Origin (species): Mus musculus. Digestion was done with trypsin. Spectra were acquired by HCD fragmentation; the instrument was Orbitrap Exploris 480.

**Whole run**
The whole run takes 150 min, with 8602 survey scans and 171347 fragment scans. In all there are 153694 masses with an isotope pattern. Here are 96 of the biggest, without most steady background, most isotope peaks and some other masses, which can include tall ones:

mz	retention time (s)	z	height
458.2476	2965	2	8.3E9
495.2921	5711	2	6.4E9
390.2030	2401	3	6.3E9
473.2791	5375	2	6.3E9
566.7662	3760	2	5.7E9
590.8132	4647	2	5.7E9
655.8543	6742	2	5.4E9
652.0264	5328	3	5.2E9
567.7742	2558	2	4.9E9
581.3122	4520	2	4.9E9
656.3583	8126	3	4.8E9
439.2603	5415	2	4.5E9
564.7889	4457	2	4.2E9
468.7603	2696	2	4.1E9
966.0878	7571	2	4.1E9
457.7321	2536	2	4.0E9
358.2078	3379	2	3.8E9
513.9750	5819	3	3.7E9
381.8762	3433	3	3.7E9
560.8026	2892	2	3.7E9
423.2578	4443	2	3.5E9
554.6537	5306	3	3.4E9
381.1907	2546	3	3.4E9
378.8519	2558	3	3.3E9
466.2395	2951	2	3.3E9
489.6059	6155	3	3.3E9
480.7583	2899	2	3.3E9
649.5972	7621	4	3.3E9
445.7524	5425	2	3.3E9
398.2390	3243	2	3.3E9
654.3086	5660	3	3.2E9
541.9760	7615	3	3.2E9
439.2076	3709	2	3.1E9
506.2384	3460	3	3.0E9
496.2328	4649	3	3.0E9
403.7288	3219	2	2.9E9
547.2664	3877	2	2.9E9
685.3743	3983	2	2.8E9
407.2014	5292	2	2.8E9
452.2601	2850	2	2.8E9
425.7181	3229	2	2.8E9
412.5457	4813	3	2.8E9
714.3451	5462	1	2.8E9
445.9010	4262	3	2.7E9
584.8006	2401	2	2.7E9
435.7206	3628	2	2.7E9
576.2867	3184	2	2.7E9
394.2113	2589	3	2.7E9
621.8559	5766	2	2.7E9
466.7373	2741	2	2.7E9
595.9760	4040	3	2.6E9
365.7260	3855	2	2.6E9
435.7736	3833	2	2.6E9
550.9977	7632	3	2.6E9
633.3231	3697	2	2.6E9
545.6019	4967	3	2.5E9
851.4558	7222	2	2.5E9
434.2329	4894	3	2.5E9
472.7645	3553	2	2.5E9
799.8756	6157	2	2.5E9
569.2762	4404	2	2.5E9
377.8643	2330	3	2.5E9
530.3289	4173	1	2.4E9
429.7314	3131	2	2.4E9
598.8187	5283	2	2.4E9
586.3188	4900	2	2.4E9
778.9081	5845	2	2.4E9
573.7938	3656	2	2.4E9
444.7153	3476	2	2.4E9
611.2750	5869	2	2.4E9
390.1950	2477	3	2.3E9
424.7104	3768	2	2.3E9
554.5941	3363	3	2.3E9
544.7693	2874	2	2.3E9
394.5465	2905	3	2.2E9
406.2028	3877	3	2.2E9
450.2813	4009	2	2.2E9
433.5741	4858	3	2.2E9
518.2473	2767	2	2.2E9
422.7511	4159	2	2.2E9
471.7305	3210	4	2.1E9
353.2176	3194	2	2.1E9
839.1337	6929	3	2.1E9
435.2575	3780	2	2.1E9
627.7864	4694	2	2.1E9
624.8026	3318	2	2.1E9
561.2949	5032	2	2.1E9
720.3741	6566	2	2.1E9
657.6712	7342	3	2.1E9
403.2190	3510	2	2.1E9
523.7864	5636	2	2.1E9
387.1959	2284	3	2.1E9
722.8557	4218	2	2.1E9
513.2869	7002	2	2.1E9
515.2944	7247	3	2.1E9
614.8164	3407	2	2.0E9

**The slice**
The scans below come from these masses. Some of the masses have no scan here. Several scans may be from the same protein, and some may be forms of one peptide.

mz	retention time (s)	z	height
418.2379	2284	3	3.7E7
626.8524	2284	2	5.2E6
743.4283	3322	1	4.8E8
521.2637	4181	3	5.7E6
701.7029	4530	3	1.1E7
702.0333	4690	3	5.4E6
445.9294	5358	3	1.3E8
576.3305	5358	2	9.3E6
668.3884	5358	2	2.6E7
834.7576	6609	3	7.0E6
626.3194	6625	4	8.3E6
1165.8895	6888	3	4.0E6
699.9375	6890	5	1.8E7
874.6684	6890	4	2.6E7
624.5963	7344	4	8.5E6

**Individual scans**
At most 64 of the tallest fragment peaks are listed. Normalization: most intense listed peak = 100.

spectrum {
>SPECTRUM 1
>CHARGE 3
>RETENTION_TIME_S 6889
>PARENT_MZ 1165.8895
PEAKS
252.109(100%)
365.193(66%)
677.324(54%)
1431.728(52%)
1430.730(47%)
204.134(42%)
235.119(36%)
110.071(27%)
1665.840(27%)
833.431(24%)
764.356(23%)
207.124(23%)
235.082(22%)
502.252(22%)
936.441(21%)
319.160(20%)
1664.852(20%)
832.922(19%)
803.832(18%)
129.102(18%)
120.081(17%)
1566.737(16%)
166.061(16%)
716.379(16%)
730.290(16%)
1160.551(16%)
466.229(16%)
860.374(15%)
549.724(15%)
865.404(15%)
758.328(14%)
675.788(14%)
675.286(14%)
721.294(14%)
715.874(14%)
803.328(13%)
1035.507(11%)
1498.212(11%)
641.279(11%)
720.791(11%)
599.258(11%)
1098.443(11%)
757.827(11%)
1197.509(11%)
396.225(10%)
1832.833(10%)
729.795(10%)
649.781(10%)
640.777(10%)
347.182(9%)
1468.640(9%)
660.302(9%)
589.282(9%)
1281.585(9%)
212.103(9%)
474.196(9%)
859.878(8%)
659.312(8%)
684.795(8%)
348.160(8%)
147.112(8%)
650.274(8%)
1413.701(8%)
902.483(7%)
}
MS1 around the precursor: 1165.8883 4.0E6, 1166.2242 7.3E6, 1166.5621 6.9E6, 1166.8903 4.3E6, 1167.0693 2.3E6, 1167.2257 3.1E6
Peak identities:
y1 +K 147.112
y2 +G 204.134
y3 +D 319.160
y4 +F 466.229
y6 +PN 677.324
y7 +S 764.356
y8 +T 865.404
y9 +A 936.441
y10 +V 1035.507
y14 1430.730
y16 2+ +PH 832.922
b2 +NH 252.109
b3 +I 365.193
b4 +H 502.252
b5 +S 589.282
b9 1098.443
b9 2+ 549.724
b10 +V 1197.509
b10 2+ 599.258
b11 2+ +T 649.781
b12 2+ +C(+57.02) 729.795
b13 2+ +F 803.328
b14 2+ +L 859.878
y1-H2O 129.102
y6-H2O 659.312
y6-NH3 660.302
y14-NH3 1413.701
b2-NH3 235.082
b3-H2O 347.182
b11-H2O 2+ 640.777
b12-H2O 2+ 720.791
PH-CO internal 207.124
PN internal 212.103
PH internal 235.119
PGLQ internal 396.225
PNFD internal 474.196
imm. H 110.071
imm. F 120.081
b11-H2O 2+ isotope 641.279
b12-H2O 2+ isotope 721.294
b13 2+ isotope 803.832
b14 2+ isotope 860.374
y14 isotope 1431.728
Potential peptides:
1) NHIHSC(+57.02)FSDVTC(+57.02)FLLPHPGLQVATSPNFDGK	near certain
Source protein: Atlastin-3 (Atl3, Q91YH5)

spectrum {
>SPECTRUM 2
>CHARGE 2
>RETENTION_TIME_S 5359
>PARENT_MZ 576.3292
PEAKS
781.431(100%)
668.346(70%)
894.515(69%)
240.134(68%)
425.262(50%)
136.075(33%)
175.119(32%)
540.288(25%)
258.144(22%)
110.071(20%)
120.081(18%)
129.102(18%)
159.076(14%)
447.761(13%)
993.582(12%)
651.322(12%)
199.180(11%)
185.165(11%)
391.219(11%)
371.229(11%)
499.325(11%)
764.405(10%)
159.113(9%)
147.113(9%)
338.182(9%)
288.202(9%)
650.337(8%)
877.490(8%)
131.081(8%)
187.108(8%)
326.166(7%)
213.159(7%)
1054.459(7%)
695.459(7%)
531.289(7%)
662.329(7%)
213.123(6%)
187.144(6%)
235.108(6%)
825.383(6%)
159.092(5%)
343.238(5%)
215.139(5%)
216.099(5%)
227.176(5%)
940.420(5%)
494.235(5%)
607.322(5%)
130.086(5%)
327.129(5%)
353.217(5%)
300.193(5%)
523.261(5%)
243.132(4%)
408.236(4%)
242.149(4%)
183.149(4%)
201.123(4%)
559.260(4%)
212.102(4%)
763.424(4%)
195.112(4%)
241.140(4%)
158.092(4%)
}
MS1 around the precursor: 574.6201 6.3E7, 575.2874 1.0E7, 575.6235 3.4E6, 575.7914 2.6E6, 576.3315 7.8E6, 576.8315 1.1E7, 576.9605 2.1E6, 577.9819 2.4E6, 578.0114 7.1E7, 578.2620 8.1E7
Peak identities:
y1 +R 175.119
y2 +I 288.202
y3 +H 425.262
y4 +D 540.288
y5 +Q 668.346
y6 +L 781.431
y6 2+ 391.219
y7 +L 894.515
y7 2+ 447.761
y8 +V 993.582
b2 +AS 159.076
b3 +V 258.144
b4 +L 371.229
y1-NH3 158.092
y3-NH3 408.236
y4-NH3 523.261
y5-H2O 650.337
y5-NH3 651.322
y5-NH3 2+ 326.166
y6-H2O 763.424
y6-NH3 764.405
y7-NH3 877.490
b3-H2O 240.134
b4-H2O 353.217
a2 131.081
SV-CO internal 159.113
VL-CO internal 185.165
SV internal 187.108
LL-CO internal 199.180
VL internal 213.159
LL internal 227.176
LQ internal 242.149
SVL internal 300.193
LQDH internal 494.235
imm. H 110.071
Potential peptides:
1) ASVLLQDHIR	near certain
Source protein: Atlastin-3 (Atl3, Q91YH5)

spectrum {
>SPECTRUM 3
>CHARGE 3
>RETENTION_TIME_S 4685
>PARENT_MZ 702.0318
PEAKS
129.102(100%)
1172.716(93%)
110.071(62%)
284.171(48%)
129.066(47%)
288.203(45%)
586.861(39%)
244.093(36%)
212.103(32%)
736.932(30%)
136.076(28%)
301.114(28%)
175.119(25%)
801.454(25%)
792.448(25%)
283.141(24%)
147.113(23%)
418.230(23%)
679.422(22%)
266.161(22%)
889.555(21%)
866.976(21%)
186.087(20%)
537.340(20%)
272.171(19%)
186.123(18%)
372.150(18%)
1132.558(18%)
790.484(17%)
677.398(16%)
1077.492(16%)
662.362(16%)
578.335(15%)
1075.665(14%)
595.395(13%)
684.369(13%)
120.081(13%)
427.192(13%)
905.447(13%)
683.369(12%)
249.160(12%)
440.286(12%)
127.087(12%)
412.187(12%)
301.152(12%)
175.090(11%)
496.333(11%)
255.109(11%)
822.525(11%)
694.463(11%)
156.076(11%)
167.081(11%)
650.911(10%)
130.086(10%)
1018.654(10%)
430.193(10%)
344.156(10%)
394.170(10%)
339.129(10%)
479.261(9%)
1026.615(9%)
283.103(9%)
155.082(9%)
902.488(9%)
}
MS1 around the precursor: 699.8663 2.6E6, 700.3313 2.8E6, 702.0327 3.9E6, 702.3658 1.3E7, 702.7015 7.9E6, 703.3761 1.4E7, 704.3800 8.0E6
Peak identities:
y1 +K 147.113
y2 +H 284.171
y5 +VLV 595.395
y6 +V 694.463
y7 +Q 822.525
y9 +PV 1018.654
y10 +G 1075.665
y11 +P 1172.716
y11 2+ 586.861
y12 2+ +K 650.911
y13 2+ +G 679.422
y14 2+ +N(+0.98) 736.932
y15 2+ +E 801.454
y16 2+ +M 866.976
y17 2+ +A 902.488
b2 +GA 129.066
b3 +G 186.087
b4 +D 301.114
b5 +A 372.150
y1-H2O 129.102
y1-NH3 130.086
y2-H2O 266.161
y15-H2O 2+ 792.448
b4-H2O 283.103
a5 344.156
PG-CO internal 127.087
PG internal 155.082
GK internal 186.123
AGD internal 244.093
N(+0.98)GK internal 301.152
EN(+0.98)GK internal 430.193
QVVL internal 440.286
PGPVQ internal 479.261
imm. H 110.071
Potential peptides:
1) GAGDAMEN(+0.98)GKPGPVQVVLVHK	near certain
Source protein: Atlastin-3 (Atl3, Q91YH5)

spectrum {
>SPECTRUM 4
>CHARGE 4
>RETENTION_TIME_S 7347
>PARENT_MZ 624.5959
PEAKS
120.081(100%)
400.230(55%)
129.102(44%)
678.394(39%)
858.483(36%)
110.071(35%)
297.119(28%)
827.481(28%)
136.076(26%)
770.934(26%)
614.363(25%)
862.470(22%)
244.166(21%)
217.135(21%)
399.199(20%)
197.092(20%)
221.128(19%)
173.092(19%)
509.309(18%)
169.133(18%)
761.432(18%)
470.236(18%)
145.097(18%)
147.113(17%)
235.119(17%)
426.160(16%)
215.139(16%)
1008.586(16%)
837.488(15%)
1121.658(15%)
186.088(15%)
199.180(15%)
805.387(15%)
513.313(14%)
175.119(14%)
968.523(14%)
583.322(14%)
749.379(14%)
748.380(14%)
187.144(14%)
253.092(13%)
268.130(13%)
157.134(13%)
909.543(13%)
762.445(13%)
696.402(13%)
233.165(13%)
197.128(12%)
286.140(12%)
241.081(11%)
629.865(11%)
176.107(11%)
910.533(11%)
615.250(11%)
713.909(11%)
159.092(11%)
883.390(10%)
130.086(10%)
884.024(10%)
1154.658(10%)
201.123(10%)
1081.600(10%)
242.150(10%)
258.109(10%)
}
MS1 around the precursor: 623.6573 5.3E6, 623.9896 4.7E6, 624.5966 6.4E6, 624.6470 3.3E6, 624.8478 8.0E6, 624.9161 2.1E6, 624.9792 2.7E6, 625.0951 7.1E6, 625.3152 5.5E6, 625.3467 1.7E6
Peak identities:
y1 +K 147.113
y3 +HD 399.199
y4 +A 470.236
y5 +L 583.322
y6 +L 696.402
y9 +QAL 1008.586
y10 +I 1121.658
y11 2+ +H 629.865
y12 2+ +P 678.394
y13 2+ +A 713.909
y14 2+ +N 770.934
y15 2+ +L 827.481
y16 2+ +L 884.024
y1-H2O 129.102
y1-NH3 130.086
y17-H2O 2+ 910.533
b3-H2O 297.119
b4-H2O 426.160
imm. H 110.071
Potential peptides:
1) EGQELTALLNAPHIQALLLAHDK	near certain
Source protein: Protein PALS1 (Pals1, Q9JLB2)

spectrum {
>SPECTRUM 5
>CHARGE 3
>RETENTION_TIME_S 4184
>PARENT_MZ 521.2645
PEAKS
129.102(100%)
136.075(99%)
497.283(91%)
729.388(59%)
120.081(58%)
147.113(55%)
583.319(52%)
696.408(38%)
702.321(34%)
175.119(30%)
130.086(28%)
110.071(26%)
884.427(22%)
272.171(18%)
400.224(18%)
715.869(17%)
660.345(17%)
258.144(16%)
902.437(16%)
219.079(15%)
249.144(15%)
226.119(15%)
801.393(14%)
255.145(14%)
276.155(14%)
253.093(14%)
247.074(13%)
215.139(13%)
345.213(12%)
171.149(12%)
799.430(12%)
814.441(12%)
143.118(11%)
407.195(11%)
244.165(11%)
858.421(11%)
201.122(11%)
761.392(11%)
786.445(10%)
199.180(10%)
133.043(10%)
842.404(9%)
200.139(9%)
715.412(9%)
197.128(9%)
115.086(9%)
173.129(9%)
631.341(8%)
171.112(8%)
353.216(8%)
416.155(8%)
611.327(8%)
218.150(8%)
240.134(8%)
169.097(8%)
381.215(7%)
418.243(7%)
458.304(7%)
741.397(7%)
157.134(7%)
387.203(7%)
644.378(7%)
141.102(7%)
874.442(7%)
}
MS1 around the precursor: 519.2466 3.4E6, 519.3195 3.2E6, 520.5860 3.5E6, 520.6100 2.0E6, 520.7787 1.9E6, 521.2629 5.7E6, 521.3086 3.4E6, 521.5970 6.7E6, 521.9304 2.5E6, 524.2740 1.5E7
Peak identities:
y1 +R 175.119
y2 +P 272.171
y4 +PQ 497.283
y4 2+ 249.144
y5 +Y 660.345
y6 +T 761.392
y12 2+ 715.869
b6 702.321
b7 +V 801.393
b8 +T 902.437
y2-NH3 255.145
b8-H2O 884.427
a8 874.442
imm. Y 136.075
Potential peptides:
1) MGIREDVTYPQPR	near certain
Source protein: Alpha-ketoglutarate-dependent dioxygenase alkB homolog 3 (Alkbh3, Q8K1E6)

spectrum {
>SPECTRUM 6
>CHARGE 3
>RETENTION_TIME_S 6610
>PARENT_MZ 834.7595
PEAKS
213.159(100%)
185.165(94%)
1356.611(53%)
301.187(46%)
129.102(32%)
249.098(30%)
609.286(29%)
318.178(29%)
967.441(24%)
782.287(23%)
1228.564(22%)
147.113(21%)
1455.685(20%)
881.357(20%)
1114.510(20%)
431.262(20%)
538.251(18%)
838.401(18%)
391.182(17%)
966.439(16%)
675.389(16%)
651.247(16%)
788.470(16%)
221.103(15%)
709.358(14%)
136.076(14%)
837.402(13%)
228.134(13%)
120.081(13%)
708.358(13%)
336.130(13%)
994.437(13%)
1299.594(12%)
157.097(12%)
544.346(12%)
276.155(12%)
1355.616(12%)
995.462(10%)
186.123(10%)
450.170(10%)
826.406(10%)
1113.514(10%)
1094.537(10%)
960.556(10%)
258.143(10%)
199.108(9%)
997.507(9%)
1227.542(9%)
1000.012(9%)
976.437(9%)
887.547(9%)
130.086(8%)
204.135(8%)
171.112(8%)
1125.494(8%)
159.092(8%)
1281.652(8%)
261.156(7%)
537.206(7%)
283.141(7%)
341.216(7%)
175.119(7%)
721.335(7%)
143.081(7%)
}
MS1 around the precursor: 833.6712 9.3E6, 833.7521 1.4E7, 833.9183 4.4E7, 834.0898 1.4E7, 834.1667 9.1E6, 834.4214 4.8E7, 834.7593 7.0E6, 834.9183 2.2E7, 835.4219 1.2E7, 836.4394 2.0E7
Peak identities:
y1 +R 175.119
b9 960.556
y4-NH3 609.286
imm. W 159.092
Potential peptides:
1) IPLDHGTLLIMEGATQADWQHR	toss-up
2) RSLRGSDAVSETSSVSHIEDLEK	long shot
The fragments do not clearly separate these candidates.
Source protein: Alpha-ketoglutarate-dependent dioxygenase alkB homolog 3 (Alkbh3, Q8K1E6), if the peptide is right
Likely also present: VLVGANFEEVAFDEK, 2+, precursor 833.92. Ions: y1 147.113, b2 213.159, y2 276.155, y3 391.182, y4 538.251, y6 708.358, y7 837.402, y8 966.439, y9 1113.514, y12 1355.616

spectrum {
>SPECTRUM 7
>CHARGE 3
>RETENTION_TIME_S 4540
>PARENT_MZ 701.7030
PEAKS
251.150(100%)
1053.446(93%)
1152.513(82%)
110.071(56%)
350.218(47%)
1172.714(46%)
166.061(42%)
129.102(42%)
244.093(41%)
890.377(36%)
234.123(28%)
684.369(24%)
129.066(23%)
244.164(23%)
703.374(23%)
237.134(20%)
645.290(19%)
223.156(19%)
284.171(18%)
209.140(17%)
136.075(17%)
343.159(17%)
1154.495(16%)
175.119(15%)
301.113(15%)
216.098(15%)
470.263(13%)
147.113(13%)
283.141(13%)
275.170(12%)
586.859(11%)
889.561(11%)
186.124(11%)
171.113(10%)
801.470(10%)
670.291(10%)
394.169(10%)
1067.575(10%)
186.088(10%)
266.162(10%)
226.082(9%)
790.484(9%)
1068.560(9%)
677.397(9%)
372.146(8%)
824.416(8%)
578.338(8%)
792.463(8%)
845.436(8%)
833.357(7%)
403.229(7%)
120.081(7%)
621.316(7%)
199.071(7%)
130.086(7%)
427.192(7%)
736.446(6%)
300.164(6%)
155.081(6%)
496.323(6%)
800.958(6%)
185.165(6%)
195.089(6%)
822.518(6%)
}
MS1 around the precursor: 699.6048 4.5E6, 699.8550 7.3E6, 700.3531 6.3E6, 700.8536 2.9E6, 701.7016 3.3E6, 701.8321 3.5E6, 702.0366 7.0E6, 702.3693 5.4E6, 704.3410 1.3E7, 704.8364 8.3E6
Relative to scan 3, this peptide measures about 0.99 Da lighter. Recurring here: scan 3's b3, b4, b5, y1, y2, y7, y11 and y11 2+. Moved by the same mass, divided by the ion's charge: scan 3's y14 2+ to 736.446, y15 2+ to 800.958.
Peak identities:
y1 +K 147.113
y2 +H 284.171
y4 +LV 496.323
y7 +QVV 822.518
y11 1172.714
y11 2+ 586.859
y14 2+ +NGK 736.446
y15 2+ +E 800.958
b2 +GA 129.066
b3 +G 186.088
b4 +D 301.113
b5 +A 372.146
y1-H2O 129.102
y1-NH3 130.086
y2-H2O 266.162
AGD internal 244.093
NGK internal 300.164
imm. H 110.071
Potential peptides:
1) GAGDAMENGKPGPVQVVLVHK	near certain
Source protein: Atlastin-3 (Atl3, Q91YH5)
Likely also present: IHVYGYSMGYGR, 2+, precursor 701.83. Ions: y1 175.119, b2 251.150, b3 350.218, y7 833.357, y8 890.377, y9 1053.446, y10 1152.513

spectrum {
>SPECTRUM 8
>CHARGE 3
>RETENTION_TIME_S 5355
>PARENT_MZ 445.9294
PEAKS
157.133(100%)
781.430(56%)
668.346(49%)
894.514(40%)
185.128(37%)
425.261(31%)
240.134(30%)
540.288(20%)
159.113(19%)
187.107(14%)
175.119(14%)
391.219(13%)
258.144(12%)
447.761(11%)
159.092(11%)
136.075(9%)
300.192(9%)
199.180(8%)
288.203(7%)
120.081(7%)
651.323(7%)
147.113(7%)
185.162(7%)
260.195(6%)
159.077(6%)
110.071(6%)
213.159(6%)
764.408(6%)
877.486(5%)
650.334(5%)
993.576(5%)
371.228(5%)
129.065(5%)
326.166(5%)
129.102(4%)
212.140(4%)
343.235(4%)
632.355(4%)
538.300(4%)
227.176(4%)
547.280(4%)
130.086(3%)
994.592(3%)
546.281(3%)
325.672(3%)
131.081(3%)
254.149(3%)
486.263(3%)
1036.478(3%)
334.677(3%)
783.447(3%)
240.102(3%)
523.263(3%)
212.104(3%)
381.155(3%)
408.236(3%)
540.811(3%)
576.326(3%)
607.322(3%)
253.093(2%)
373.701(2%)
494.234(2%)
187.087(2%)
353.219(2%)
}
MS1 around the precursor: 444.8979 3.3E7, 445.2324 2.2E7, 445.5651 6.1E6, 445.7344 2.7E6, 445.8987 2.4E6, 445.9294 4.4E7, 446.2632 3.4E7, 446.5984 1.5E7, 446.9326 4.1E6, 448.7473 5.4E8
Relative to scan 2, this peptide measures about 184.12 Da heavier. The two peak together, so the shorter may have broken off the longer in the ion source. The peaks in common include scan 2's y3, y4, y5, y6, y6 2+, y7, y7 2+ and y8.
Peak identities:
y1 +R 175.119
y2 +I 288.203
y3 +H 425.261
y4 +D 540.288
y5 +Q 668.346
y5 2+ 334.677
y6 +L 781.430
y6 2+ 391.219
y7 +L 894.514
y7 2+ 447.761
y8 +V 993.576
y9 2+ +S 540.811
y10 2+ +A 576.326
b2 +AL 185.128
y3-NH3 408.236
y4-NH3 523.263
y5-H2O 650.334
y5-NH3 651.323
y5-H2O 2+ 325.672
y5-NH3 2+ 326.166
y6-NH3 764.408
y7-NH3 877.486
a2 157.133
AS-CO internal 131.081
AS internal 159.077
SV-CO internal 159.113
SV internal 187.107
LL-CO internal 199.180
VL internal 213.159
LL internal 227.176
ASV-H2O internal 240.134
DH internal 253.093
ASV internal 258.144
SVL internal 300.192
LASV internal 371.228
LQDH internal 494.234
imm. H 110.071
Potential peptides:
1) ALASVLLQDHIR	near certain
Source protein: Atlastin-3 (Atl3, Q91YH5)

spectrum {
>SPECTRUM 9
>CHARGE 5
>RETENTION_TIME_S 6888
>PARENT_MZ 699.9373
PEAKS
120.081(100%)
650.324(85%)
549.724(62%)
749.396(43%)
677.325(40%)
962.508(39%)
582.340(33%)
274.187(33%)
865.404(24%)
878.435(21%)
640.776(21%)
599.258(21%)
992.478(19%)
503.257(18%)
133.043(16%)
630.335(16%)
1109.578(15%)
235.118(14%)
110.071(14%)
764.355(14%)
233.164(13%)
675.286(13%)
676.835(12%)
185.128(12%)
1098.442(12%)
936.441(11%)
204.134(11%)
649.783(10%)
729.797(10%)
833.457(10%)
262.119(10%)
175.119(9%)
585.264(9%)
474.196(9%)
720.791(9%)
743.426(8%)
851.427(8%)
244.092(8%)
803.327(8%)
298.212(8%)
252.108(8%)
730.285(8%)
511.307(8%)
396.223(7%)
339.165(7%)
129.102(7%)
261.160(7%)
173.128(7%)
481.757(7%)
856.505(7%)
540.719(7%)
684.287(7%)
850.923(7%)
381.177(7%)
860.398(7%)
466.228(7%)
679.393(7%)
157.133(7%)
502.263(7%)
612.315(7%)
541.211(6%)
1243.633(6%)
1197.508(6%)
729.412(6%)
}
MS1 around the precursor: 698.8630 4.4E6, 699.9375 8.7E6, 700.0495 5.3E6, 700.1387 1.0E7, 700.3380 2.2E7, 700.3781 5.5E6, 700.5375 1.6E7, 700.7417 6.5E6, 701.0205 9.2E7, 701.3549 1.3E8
The same neutral mass as scan 1, at another charge and at about the same time. Shared peaks include that scan's b12 2+, b13 2+, y2, y4, y6, y7, y8 and y9.
Peak identities:
y2 +GK 204.134
y4 +FD 466.228
y6 +PN 677.325
y6 2+ 339.165
y7 +S 764.355
y8 +T 865.404
y9 +A 936.441
b2 +NH 252.108
b9 1098.442
b9 2+ 549.724
b10 +V 1197.508
b10 2+ 599.258
b11 2+ +T 649.783
b12 2+ +C(+57.02) 729.797
b13 2+ +F 803.327
y1-H2O 129.102
b9-H2O 2+ 540.719
b9-NH3 2+ 541.211
b11-H2O 2+ 640.776
b12-H2O 2+ 720.791
FL-CO internal 233.164
PH internal 235.118
FL internal 261.160
NF internal 262.119
PGLQ internal 396.223
PNFD internal 474.196
PHPGLQ internal 630.335
imm. H 110.071
imm. F 120.081
imm. C(cam) 133.043
Potential peptides:
1) NHIHSC(+57.02)FSDVTC(+57.02)FLLPHPGLQVATSPNFDGK	very likely
Source protein: Atlastin-3 (Atl3, Q91YH5)

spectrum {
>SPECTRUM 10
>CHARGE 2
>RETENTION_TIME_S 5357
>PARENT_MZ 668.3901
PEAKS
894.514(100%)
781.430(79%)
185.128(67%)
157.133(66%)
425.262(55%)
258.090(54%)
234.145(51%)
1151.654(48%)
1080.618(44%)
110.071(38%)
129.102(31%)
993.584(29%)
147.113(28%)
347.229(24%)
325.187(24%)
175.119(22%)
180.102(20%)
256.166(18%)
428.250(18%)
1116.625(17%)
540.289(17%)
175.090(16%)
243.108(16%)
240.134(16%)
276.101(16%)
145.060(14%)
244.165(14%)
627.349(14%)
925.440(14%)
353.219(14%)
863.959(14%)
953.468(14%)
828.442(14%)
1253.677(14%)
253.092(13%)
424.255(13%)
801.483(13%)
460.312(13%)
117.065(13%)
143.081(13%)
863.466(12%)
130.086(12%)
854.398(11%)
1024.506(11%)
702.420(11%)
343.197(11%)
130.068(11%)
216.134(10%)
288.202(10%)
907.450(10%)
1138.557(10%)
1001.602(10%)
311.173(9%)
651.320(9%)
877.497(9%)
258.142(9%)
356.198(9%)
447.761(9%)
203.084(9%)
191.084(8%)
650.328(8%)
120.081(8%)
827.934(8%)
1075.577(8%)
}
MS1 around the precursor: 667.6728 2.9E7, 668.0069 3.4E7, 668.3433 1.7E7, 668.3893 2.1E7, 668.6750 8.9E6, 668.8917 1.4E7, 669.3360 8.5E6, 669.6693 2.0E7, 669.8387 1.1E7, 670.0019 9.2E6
Same neutral mass as scan 8, at another charge and at about the same time. Recurring here: scan 8's y1, y2, y3, y4, y6, y7, y7 2+ and y8.
Peak identities:
y1 +R 175.119
y2 +I 288.202
y3 +H 425.262
y4 +D 540.289
y6 +LQ 781.430
y7 +L 894.514
y7 2+ 447.761
y8 +V 993.584
y9 +S 1080.618
y10 +A 1151.654
b2 +AL 185.128
b3 +A 256.166
b4 +S 343.197
y5-NH3 651.320
y7-NH3 877.497
b4-H2O 325.187
b5-H2O 424.255
a2 157.133
DH internal 253.092
imm. H 110.071
Potential peptides:
1) ALASVLLQDHIR	near certain
Source protein: Atlastin-3 (Atl3, Q91YH5)

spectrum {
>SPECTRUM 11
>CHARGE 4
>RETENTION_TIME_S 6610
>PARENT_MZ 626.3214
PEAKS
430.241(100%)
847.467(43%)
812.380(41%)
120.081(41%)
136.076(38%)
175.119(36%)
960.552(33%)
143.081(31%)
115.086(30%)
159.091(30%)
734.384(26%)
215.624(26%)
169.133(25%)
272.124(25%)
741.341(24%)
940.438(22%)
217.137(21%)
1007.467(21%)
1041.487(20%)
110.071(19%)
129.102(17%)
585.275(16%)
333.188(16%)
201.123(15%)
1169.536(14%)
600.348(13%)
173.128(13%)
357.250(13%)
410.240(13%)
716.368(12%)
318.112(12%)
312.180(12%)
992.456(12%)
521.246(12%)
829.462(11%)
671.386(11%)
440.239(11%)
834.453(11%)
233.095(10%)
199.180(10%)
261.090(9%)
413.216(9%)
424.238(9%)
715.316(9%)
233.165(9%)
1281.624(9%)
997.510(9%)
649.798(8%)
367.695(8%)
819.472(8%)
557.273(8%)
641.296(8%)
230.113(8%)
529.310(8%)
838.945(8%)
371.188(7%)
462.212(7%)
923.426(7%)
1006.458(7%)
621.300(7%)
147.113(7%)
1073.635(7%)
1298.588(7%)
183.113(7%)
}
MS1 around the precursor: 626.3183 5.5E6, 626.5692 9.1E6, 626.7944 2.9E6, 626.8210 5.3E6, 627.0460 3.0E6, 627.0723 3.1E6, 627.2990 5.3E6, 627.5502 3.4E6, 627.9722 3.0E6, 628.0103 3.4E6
Peak identities:
y1 +R 175.119
y2 +H 312.180
y3 +Q 440.239
y5 +DW 741.341
y6 +A 812.380
y7 +Q 940.438
y8 +T 1041.487
y8 2+ 521.246
y10 +GA 1169.536
y10 2+ 585.275
y11 +E 1298.588
y11 2+ 649.798
y12 2+ +M 715.316
b7 734.384
b7 2+ 367.695
b8 +L 847.467
b8 2+ 424.238
b9 +L 960.552
b10 +I 1073.635
y7-NH3 2+ 462.212
b7-H2O 716.368
b8-H2O 829.462
a8 819.472
TQ internal 230.113
ME-CO internal 233.095
ME internal 261.090
MEG internal 318.112
PLDHGT internal 621.300
imm. H 110.071
imm. W 159.091
Potential peptides:
1) IPLDHGTLLIMEGATQADWQHR	near certain
Source protein: Alpha-ketoglutarate-dependent dioxygenase alkB homolog 3 (Alkbh3, Q8K1E6)
Likely also present: AAEVWMDEYKHFYYAAVPSAR, 4+, precursor 626.80. Ions: b2 143.081, b3 272.124, y3 333.188, y4 430.241, y5 529.310, b5 557.273, y6 600.348, y7 671.386, y9 997.510

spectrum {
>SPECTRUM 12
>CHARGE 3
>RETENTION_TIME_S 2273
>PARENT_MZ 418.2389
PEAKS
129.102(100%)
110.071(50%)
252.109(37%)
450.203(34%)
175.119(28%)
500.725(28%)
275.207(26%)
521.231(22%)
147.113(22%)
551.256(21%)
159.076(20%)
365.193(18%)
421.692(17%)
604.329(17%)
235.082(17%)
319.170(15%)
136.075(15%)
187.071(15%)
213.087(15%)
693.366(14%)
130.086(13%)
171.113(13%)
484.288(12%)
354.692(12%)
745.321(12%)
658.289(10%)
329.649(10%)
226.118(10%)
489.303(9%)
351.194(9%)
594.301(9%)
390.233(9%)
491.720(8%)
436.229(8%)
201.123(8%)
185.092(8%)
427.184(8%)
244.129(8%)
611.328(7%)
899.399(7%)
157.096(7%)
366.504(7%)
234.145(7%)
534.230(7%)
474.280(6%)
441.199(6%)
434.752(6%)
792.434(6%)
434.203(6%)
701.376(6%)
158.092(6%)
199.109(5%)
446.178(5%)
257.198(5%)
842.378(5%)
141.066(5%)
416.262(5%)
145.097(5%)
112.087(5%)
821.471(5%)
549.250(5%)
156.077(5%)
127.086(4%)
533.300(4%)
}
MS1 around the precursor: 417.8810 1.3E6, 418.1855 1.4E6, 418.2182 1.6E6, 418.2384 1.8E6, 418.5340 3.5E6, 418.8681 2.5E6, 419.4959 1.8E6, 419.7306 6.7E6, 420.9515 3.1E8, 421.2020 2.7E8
Peak identities:
y1 +K 147.113
y2 +K 275.207
y3 +D 390.233
y8 2+ 434.752
y9 2+ +V 484.288
b2 +DA 187.071
b8 792.434
y1-H2O 129.102
y1-NH3 130.086
y2-H2O 257.198
a2 159.076
imm. R-NH3 112.087
Potential peptides:
1) DAVVGRPPADKK	near certain
Source protein: Atlastin-3 (Atl3, Q91YH5)

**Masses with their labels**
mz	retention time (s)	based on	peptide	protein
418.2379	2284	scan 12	DAVVGRPPADKK	Atl3
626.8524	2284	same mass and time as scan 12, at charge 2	DAVVGRPPADKK	Atl3
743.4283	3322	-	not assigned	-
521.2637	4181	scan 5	MGIREDVTYPQPR	Alkbh3
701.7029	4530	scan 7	GAGDAMENGKPGPVQVVLVHK	Atl3
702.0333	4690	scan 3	GAGDAMEN(+0.98)GKPGPVQVVLVHK	Atl3
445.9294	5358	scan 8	ALASVLLQDHIR	Atl3
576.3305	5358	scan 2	ASVLLQDHIR	Atl3
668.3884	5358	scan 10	ALASVLLQDHIR	Atl3
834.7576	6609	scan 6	IPLDHGTLLIMEGATQADWQHR (uncertain)	Alkbh3, if the peptide is right
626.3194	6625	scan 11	IPLDHGTLLIMEGATQADWQHR	Alkbh3
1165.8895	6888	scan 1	NHIHSC(+57.02)FSDVTC(+57.02)FLLPHPGLQVATSPNFDGK	Atl3
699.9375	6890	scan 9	NHIHSC(+57.02)FSDVTC(+57.02)FLLPHPGLQVATSPNFDGK	Atl3
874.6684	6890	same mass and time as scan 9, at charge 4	NHIHSC(+57.02)FSDVTC(+57.02)FLLPHPGLQVATSPNFDGK	Atl3
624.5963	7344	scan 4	EGQELTALLNAPHIQALLLAHDK	Pals1

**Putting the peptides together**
- Scans 1, 2, 3, 7, 8, 9, 10 and 12: 5 peptides of Atlastin-3 (Atl3, Q91YH5). These scans cover residues 14-34, 45-56, 251-281 and 528-539 of its 541 residues.
- Scans 5 and 11: 2 peptides of Alpha-ketoglutarate-dependent dioxygenase alkB homolog 3 (Alkbh3, Q8K1E6). These scans cover residues 119-131 and 237-258 of its 286 residues. Scan 6 may belong here too.